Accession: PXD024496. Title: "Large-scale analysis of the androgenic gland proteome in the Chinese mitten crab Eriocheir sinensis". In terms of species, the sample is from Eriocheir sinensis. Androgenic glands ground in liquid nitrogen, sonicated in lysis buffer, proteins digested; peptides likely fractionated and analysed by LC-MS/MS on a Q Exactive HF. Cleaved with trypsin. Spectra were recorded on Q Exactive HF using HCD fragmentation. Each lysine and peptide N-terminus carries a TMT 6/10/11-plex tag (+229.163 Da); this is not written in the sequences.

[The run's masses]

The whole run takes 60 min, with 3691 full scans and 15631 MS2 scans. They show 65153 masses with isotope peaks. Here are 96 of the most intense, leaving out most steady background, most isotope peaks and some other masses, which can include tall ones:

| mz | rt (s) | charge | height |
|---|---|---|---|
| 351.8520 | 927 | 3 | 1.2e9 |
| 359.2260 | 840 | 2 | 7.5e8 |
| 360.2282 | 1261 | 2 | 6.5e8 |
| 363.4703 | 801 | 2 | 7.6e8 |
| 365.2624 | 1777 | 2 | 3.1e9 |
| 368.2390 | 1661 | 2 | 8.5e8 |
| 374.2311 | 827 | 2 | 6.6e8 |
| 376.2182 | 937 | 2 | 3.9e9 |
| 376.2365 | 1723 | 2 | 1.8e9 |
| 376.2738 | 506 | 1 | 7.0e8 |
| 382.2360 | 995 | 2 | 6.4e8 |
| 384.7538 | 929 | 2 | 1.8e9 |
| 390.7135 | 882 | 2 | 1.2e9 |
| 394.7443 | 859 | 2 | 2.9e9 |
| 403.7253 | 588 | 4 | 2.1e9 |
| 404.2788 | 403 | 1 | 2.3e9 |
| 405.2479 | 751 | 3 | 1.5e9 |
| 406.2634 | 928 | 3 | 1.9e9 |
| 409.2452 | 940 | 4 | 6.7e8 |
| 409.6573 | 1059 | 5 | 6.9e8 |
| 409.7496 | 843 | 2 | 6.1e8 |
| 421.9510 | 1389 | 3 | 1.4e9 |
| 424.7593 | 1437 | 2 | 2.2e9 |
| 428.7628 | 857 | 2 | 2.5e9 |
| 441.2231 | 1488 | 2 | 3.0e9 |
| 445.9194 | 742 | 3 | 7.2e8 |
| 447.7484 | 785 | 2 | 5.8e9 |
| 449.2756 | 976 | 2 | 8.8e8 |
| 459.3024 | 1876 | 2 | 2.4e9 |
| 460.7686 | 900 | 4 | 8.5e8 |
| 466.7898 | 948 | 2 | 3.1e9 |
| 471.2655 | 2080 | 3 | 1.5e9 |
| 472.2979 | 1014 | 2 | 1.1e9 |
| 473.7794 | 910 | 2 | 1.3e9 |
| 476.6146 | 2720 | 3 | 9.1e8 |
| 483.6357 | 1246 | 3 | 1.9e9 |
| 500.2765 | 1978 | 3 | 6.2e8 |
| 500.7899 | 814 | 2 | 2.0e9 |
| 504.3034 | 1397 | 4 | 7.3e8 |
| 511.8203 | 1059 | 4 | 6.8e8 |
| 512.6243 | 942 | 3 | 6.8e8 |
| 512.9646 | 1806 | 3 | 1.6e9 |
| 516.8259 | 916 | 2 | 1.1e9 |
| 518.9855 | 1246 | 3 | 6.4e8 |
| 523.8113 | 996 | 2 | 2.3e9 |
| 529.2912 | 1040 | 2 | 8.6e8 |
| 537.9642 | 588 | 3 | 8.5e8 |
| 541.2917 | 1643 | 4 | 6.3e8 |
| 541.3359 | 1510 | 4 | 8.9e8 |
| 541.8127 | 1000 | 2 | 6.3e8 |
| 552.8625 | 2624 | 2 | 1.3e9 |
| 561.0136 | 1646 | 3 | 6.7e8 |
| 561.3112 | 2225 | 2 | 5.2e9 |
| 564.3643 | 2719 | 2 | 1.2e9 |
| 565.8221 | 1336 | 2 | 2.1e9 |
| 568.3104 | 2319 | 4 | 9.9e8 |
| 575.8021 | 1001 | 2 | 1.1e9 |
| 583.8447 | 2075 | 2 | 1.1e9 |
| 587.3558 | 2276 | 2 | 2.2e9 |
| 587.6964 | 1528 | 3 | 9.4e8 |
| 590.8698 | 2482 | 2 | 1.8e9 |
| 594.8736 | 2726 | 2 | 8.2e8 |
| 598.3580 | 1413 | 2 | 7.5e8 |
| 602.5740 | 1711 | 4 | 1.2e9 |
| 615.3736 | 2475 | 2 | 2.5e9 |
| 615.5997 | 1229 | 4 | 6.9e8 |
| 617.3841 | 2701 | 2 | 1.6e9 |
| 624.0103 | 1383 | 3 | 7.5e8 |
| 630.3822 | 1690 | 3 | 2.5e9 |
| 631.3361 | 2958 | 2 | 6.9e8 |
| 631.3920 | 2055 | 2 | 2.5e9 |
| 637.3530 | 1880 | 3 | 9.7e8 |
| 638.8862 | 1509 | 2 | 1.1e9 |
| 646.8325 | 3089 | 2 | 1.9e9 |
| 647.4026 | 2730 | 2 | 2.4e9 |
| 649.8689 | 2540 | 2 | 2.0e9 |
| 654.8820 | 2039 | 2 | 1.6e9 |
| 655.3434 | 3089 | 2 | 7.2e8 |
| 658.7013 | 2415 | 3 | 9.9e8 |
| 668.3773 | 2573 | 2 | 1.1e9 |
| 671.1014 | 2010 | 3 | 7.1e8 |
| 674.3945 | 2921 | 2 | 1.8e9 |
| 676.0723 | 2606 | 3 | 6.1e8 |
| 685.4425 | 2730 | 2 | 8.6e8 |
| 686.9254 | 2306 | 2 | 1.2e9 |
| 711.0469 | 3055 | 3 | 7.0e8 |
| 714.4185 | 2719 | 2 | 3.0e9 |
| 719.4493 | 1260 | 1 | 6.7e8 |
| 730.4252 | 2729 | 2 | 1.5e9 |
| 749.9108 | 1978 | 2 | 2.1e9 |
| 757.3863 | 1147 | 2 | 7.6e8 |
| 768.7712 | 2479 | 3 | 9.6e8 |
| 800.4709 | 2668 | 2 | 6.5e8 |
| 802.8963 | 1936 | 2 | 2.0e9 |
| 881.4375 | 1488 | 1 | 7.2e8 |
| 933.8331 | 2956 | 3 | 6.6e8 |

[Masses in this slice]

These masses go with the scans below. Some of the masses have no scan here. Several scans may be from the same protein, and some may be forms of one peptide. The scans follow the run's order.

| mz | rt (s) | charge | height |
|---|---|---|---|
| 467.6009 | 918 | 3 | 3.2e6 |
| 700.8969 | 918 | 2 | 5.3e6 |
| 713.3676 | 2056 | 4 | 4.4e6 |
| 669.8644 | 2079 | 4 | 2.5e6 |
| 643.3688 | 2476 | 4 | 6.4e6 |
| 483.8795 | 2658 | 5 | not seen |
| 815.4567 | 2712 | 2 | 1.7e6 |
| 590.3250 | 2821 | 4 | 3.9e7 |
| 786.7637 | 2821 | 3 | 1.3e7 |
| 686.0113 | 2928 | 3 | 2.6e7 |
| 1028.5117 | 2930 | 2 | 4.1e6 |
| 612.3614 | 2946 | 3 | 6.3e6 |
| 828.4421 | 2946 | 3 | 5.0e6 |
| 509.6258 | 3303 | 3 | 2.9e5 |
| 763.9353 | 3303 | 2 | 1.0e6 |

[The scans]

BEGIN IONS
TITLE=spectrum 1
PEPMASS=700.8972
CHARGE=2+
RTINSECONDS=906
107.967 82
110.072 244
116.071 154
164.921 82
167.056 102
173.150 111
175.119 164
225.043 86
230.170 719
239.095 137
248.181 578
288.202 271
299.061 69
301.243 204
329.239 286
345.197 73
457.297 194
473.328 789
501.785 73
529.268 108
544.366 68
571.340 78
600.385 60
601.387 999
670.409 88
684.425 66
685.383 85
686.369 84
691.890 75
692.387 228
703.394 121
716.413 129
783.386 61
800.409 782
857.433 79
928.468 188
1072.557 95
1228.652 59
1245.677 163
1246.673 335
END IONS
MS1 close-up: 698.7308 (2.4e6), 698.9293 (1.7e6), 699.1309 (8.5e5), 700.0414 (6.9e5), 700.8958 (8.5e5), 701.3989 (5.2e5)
Suggested sequence: VQNNN[Deamidated]GAPK
Reliability: 99%
Other contenders: none found
Ions assigned:
y(4): 601.39
y(2): 473.33
b(5): 800.41
intact tag: 230.17
b(1): 329.24
p-NH3²⁺: 692.39
a(1): 301.24
b(2): 457.30
b(7): 928.47
y(5): 716.41
y(8): 1072.56
b(4): 685.38
b(6): 857.43
b(3): 571.34
p-H2O²⁺: 691.89
y(3): 544.37
b(5)-NH3: 783.39

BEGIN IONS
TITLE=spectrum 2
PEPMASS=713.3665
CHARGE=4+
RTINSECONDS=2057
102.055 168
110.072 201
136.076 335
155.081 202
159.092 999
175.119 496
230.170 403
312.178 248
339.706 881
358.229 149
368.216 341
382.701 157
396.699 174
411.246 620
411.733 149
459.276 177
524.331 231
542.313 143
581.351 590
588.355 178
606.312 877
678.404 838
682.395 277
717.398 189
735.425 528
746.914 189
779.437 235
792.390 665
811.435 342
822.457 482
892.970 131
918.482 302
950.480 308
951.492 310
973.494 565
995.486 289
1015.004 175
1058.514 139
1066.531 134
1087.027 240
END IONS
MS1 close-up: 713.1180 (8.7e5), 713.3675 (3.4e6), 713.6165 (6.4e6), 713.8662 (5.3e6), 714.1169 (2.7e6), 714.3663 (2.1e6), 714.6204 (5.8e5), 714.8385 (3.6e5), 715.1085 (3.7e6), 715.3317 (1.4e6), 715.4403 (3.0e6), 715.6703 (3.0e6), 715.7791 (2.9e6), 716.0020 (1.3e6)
Suggested sequence: QTM[Oxidation]WITKEEYDESGPGIVHR
Reliability: 99%
Other contenders: none found
Ions assigned:
imm W: 159.09
y(6)²⁺: 339.71
b(3): 606.31
y(6): 678.40
b(4): 792.39
y(3): 411.25
y(5): 581.35
y(15)²⁺: 973.49
y(7): 735.43
y(1): 175.12
y(8): 822.46
intact tag: 230.17
b(9)²⁺: 811.44
y(7)²⁺: 368.22
imm Y: 136.08
y(9): 951.49
b(11)²⁺: 950.48
b(7)²⁺: 682.40
y(2): 312.18
b(14)²⁺: 1087.03
y(4): 524.33
internal GP: 155.08
imm H: 110.07
internal TKEE: 717.40
b(8)²⁺: 746.91
internal TKE: 588.36
b(2): 459.28
b(12)²⁺: 1015.00
imm E: 102.06
b(1): 358.23
y(8)²⁺: 411.73
b(3)-CH4SO: 542.31
b(13)²⁺: 1058.51
y(10): 1066.53
b(10)²⁺: 892.97

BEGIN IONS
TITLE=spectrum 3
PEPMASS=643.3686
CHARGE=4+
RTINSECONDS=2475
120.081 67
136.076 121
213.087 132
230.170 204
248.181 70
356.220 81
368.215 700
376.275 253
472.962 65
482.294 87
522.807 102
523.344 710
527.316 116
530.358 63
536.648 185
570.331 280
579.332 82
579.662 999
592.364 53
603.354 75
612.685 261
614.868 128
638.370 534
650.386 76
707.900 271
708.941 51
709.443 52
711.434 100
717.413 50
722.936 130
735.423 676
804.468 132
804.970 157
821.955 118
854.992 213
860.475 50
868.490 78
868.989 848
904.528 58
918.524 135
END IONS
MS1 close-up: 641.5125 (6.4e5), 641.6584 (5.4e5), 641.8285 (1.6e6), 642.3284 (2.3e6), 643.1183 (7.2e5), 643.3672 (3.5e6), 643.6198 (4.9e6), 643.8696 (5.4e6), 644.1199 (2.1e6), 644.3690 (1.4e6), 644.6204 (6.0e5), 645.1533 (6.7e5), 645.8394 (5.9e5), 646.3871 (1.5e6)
Suggested sequence: RIPDKQTFYEVPN[Deamidated]FK
Reliability: 99%
Other contenders: none found
Ions assigned:
b(10)³⁺: 579.66
b(10)²⁺: 868.99
y(2): 523.34
y(4)²⁺: 368.22
y(4): 735.42
y(3): 638.37
b(11)³⁺: 612.69
y(1): 376.28
intact tag: 230.17
b(9)³⁺: 536.65
b(9)²⁺ iso1: 804.97
b(11)²⁺: 918.52
b(9)²⁺: 804.47
internal PD: 213.09
b(8)²⁺: 722.94
imm Y: 136.08
b(4): 711.43
b(8)³⁺: 482.29
b(4)²⁺: 356.22
imm F: 120.08
y(4)-H2O: 717.41
b(10)-NH3²⁺: 860.48

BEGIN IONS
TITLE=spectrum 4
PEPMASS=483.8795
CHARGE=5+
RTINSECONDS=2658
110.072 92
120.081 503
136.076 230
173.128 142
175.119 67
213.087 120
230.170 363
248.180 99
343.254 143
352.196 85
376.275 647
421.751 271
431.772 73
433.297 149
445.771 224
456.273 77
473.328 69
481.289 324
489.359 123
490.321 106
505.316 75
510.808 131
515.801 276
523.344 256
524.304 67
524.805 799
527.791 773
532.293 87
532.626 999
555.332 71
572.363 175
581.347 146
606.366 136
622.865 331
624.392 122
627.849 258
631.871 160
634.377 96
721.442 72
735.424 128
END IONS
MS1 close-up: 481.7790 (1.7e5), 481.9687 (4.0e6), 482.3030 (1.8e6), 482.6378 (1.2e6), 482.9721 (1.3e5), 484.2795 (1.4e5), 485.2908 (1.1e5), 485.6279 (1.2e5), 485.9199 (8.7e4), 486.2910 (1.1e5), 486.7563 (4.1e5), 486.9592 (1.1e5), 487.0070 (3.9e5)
Suggested sequence: KSSEASITVPDVPTFK with a sodium ion in place of a proton (+21.982 Da); the site is not settled
Reliability: 90%
Other contenders: none found
Ions assigned:
b(6)²⁺: 524.81
y(7)²⁺: 527.79
y(1): 376.28
imm F: 120.08
intact tag: 230.17
b(8)-H2O²⁺: 622.87
b(5)²⁺: 481.29
b(6)-H2O²⁺: 515.80
y(9)²⁺: 627.85
y(2): 523.34
b(4)²⁺: 445.77
b(8)²⁺: 631.87
b(7)²⁺: 581.35
y(3): 624.39
y(4): 721.44

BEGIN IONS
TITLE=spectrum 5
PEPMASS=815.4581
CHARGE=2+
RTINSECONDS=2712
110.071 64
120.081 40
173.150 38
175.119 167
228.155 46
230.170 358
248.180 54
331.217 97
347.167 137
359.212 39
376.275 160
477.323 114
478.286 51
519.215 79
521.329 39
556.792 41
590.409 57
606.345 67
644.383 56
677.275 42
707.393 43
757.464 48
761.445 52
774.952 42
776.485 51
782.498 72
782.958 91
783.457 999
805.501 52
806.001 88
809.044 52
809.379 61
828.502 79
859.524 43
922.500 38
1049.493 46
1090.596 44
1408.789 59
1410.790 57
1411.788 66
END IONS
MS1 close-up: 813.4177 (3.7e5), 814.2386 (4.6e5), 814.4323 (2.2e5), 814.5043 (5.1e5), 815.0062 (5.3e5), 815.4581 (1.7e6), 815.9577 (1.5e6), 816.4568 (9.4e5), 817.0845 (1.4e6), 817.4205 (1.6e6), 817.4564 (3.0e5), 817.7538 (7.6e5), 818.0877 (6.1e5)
Suggested sequence: TFQTM[Oxidation]WITK
Reliability: 99%
Other contenders: none found
Ions assigned:
p-CH4SO²⁺: 783.46
intact tag: 230.17
y(1): 376.28
y(2): 477.32
b(1): 331.22
b(3): 606.35
y(3): 590.41
b(2): 478.29
y(4): 776.49
b(4): 707.39
y(5)-CH4SO: 859.52
imm F: 120.08

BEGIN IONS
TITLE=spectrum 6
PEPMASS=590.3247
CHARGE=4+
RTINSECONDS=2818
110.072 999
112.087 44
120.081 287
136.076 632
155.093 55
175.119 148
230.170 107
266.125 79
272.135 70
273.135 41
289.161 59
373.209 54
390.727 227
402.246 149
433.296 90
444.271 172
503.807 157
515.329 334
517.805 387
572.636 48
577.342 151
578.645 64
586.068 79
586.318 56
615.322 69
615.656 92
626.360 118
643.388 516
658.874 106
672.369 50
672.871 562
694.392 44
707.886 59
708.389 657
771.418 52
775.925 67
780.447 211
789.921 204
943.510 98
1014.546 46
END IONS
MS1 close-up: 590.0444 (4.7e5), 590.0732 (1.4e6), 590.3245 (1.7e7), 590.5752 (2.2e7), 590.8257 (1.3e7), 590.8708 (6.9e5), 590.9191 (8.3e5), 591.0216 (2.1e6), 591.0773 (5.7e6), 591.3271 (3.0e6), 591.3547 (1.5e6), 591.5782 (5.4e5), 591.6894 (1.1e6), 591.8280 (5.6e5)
Suggested sequence: KGENFFYAYHQLLNR
Reliability: 99%
Other contenders: none found
Ions assigned:
imm H: 110.07
b(8)²⁺: 708.39
imm Y: 136.08
b(7)²⁺: 672.87
y(5): 643.39
b(5)²⁺: 517.81
y(4): 515.33
imm F: 120.08
y(6)²⁺: 390.73
y(6): 780.45
b(9)²⁺: 789.92
b(4)²⁺: 444.27
y(3): 402.25
y(1): 175.12
y(5)-NH3: 626.36
intact tag: 230.17
y(7): 943.51
b(11)³⁺ iso1: 615.66
internal HQ: 266.13
p-NH3⁴⁺: 586.07
y(2)-NH3: 272.14
b(11)³⁺: 615.32
y(2): 289.16
p-NH3⁴⁺ iso1: 586.32
b(10)³⁺: 572.64
y(8): 1014.55
imm R-NH3: 112.09

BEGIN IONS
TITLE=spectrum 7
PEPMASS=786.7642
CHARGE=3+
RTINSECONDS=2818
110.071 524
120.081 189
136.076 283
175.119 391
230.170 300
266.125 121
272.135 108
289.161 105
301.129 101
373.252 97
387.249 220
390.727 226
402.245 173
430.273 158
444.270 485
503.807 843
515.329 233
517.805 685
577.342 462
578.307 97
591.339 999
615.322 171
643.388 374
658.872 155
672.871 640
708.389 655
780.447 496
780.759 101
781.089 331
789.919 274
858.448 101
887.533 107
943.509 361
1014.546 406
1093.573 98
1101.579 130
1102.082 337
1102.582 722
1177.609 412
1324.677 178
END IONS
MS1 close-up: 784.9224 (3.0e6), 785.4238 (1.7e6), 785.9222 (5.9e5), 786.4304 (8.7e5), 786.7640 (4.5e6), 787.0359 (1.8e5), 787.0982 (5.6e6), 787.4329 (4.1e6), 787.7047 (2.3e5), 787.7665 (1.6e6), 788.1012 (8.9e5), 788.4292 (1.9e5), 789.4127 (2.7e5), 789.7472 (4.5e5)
Same neutral mass as scan 6, in a different charge state and at about the same time. Recurring here: that scan's y(2), y(3), y(4), y(5), y(6), y(6)²⁺, y(7) and y(8).
Suggested sequence: KGENFFYAYHQLLNR
Reliability: 99%
Other contenders: none found
Ions assigned:
b(6)²⁺: 591.34
b(5)²⁺: 517.81
b(8)²⁺: 708.39
b(7)²⁺: 672.87
imm H: 110.07
y(6): 780.45
b(4)²⁺: 444.27
y(9): 1177.61
y(8): 1014.55
y(1): 175.12
y(5): 643.39
y(7): 943.51
p-NH3³⁺: 781.09
intact tag: 230.17
imm Y: 136.08
b(9)²⁺: 789.92
y(4): 515.33
y(6)²⁺: 390.73
b(3)²⁺: 387.25
imm F: 120.08
y(10): 1324.68
y(3): 402.25
internal HQ: 266.13
y(2)-NH3: 272.14
b(4): 887.53
y(2): 289.16
p-H2O³⁺: 780.76
internal YH: 301.13
b(10)²⁺: 858.45

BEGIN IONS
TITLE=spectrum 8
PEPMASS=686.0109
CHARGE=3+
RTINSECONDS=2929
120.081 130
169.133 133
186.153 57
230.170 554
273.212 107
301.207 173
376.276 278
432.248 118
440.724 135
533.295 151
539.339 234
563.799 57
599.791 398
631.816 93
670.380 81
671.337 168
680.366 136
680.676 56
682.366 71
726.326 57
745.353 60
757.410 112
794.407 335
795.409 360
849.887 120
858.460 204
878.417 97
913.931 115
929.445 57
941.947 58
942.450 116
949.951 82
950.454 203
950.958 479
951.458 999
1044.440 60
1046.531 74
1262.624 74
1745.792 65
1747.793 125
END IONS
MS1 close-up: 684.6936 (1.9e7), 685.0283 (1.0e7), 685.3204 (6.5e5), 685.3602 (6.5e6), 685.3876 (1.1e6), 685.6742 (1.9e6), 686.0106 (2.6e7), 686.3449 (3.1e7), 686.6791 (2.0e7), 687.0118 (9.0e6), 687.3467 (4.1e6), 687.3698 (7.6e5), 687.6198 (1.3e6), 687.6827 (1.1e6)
Suggested sequence: AMTFNPVADTSMYK with a sodium ion in place of a proton (+21.982 Da) (unlocalised)
Reliability: 90%
Other contenders: none found
Ions assigned:
intact tag: 230.17
b(5): 794.41
y(1): 376.28
y(2): 539.34
y(5): 858.46
b(1): 301.21
b(3): 533.30
b(4): 680.37
imm F: 120.08
b(2): 432.25
y(4): 757.41
a(1): 273.21
y(13)²⁺: 878.42
y(9)²⁺: 631.82
y(3): 670.38
y(9): 1262.62

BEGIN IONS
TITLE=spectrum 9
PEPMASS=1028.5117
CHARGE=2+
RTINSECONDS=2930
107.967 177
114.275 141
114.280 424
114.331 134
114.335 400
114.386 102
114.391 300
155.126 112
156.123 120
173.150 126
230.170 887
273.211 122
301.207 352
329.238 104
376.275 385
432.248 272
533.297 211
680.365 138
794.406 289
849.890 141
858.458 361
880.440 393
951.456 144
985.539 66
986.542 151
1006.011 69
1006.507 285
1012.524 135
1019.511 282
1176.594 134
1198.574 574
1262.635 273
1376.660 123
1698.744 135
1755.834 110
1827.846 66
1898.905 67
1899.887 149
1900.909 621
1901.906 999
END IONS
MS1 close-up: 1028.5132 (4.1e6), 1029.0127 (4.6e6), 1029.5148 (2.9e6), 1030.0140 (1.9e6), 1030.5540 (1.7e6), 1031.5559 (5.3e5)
The same neutral mass as scan 8, at another charge and at about the same time. Shared peaks include scan 8's b(1), b(2), b(3), b(4), b(5), y(1), y(5) and y(9).
Suggested sequence: AMTFNPVADTSMYK with a sodium ion in place of a proton (+21.982 Da) (unlocalised)
Reliability: 90%
Other contenders: none found
Ions assigned:
intact tag: 230.17
b(9): 1198.57
y(1): 376.28
y(5): 858.46
b(1): 301.21
b(5): 794.41
p-H2O²⁺: 1019.51
y(9): 1262.64
b(2): 432.25
b(3): 533.30
b(4): 680.37
y(10): 1376.66
a(1): 273.21
y(13): 1755.83

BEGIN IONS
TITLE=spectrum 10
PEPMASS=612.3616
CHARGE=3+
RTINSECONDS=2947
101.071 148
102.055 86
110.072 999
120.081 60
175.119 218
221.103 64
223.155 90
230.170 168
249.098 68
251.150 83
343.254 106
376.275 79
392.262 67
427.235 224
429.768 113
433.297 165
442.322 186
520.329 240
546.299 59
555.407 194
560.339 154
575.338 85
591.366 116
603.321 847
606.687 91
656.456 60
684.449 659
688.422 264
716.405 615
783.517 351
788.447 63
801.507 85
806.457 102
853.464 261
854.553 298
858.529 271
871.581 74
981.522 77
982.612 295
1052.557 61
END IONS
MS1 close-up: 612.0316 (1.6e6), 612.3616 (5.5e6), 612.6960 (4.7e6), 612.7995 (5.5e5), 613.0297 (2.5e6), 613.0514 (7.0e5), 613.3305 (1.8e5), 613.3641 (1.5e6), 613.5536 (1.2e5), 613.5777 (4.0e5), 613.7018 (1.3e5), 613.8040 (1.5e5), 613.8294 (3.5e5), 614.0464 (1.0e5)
Suggested sequence: LVLEVAQHLGGNTVR
Reliability: 75%
Other contenders: none found
Ions assigned:
imm H: 110.07
y(6): 603.32
b(4): 684.45
y(7): 716.41
b(5): 783.52
b(6): 854.55
b(7): 982.61
y(8): 853.46
y(8)²⁺: 427.24
y(1): 175.12
b(3): 555.41
b(2): 442.32
intact tag: 230.17
b(8)²⁺: 560.34
imm Q: 101.07
b(1): 343.25
p-NH3³⁺: 606.69
internal HL-CO: 223.16
imm E: 102.06
internal HL: 251.15
y(9): 981.52
y(10): 1052.56
a(4): 656.46
y(5): 546.30

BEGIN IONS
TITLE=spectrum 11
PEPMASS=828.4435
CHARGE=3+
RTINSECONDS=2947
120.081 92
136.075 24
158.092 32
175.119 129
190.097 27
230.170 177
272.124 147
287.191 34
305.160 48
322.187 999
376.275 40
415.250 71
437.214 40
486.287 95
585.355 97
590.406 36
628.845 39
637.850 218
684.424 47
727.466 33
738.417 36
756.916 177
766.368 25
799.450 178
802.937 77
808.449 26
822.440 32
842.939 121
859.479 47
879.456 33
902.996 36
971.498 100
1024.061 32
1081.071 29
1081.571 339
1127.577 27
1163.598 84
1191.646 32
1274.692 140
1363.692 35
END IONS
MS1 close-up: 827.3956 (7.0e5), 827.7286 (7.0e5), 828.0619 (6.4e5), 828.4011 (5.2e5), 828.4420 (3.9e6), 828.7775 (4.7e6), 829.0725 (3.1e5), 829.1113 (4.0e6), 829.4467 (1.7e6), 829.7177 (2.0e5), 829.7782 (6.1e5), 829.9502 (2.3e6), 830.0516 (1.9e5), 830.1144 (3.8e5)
Suggested sequence: GQAVVN[Deamidated]GDFKEISLEDFR
Reliability: 99%
Other contenders: none found
Ions assigned:
y(2): 322.19
b(16)²⁺: 1081.57
b(6): 799.45
intact tag: 230.17
y(10)²⁺: 756.92
internal VN[Deamidated]G: 272.12
y(1): 175.12
y(12)²⁺: 842.94
b(8): 971.50
b(4): 585.36
b(3): 486.29
imm F: 120.08
b(11)²⁺: 802.94
b(2): 415.25
y(2)-NH3: 305.16
b(12)²⁺: 859.48
b(5): 684.42
y(3): 437.21
b(13)²⁺: 903.00
b(10)²⁺: 738.42
b(1): 287.19
y(7): 879.46
p-H2O³⁺: 822.44
y(1)-NH3: 158.09
b(15)²⁺: 1024.06
y(6): 766.37

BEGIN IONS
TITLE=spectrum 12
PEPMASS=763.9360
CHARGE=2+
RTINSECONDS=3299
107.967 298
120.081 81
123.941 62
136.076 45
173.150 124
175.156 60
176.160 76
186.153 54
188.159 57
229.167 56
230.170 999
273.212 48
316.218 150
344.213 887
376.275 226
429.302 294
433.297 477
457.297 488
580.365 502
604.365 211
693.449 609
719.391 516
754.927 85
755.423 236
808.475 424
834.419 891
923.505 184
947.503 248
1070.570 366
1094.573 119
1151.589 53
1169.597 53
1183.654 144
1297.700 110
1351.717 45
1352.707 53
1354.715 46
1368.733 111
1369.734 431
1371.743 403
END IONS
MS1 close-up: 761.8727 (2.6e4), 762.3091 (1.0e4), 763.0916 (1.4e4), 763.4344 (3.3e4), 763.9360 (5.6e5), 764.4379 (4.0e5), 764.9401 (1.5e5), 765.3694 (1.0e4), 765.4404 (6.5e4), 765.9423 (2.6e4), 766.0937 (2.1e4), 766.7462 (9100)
Suggested sequence: NIFDDIFGK
Reliability: 99%
Other contenders: none found
Ions assigned:
intact tag: 230.17
b(5): 834.42
b(1): 344.21
y(4): 693.45
b(4): 719.39
y(3): 580.37
b(2): 457.30
y(2): 433.30
y(5): 808.48
y(7): 1070.57
a(2): 429.30
b(6): 947.50
p-NH3²⁺: 755.42
y(1): 376.28
b(3): 604.37
y(6): 923.51
a(1): 316.22
y(8): 1183.65
b(7): 1094.57
p-H2O²⁺: 754.93
imm F: 120.08
b(8): 1151.59

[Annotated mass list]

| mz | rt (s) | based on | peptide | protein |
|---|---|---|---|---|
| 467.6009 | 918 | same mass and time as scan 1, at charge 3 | VQNNN[Deamidated]GAPK | Cryptocyanin (A0A0A6ZD98) |
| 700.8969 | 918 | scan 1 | VQNNN[Deamidated]GAPK | Cryptocyanin (A0A0A6ZD98) |
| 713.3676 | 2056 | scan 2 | QTM[Oxidation]WITKEEYDESGPGIVHR | ActSK1 |
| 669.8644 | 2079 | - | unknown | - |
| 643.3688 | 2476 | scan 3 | RIPDKQTFYEVPN[Deamidated]FK | Cryptocyanin (A0A0A6ZD98) |
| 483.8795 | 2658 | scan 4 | KSSEASITVPDVPTFK, carrying a sodium ion in place of a proton (+21.982 Da) at an undetermined site | Cryptocyanin (A0A0A6ZD98) |
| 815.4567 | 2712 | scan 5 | TFQTM[Oxidation]WITK | ActSK1 |
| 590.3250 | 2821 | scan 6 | KGENFFYAYHQLLNR | Cryptocyanin (A0A0A6ZD98) |
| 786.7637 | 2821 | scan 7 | KGENFFYAYHQLLNR | Cryptocyanin (A0A0A6ZD98) |
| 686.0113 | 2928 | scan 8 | AMTFNPVADTSMYK plus a sodium ion in place of a proton (+21.982 Da), site not determined | Cryptocyanin (A0A0A6ZD98) |
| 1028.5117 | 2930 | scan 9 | AMTFNPVADTSMYK with a sodium ion in place of a proton (+21.982 Da); the site is not settled | Cryptocyanin (A0A0A6ZD98) |
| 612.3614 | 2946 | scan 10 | LVLEVAQHLGGNTVR (uncertain) | - |
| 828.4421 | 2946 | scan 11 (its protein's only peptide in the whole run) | GQAVVN[Deamidated]GDFKEISLEDFR | Prx3 (rests on one peptide) |
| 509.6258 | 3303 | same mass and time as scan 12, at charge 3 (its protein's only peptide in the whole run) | NIFDDIFGK | ALF-2 (rests on one peptide) |
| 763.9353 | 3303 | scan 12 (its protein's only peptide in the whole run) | NIFDDIFGK | ALF-2 (rests on one peptide) |

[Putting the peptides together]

- Scans 1, 3, 4, 6, 7, 8 and 9: 5 peptides of Cryptocyanin (A0A0A6ZD98, Eriocheir sinensis). These scans cover residues 58-71, 241-255, 492-500, 548-563 and 646-660 of its 678 residues.
- Scans 2 and 5: 2 peptides of Skeletal muscle actin 1 (ActSK1, A0A0B5J9E4, Eriocheir sinensis). These scans cover residues 352-373 of its 376 residues.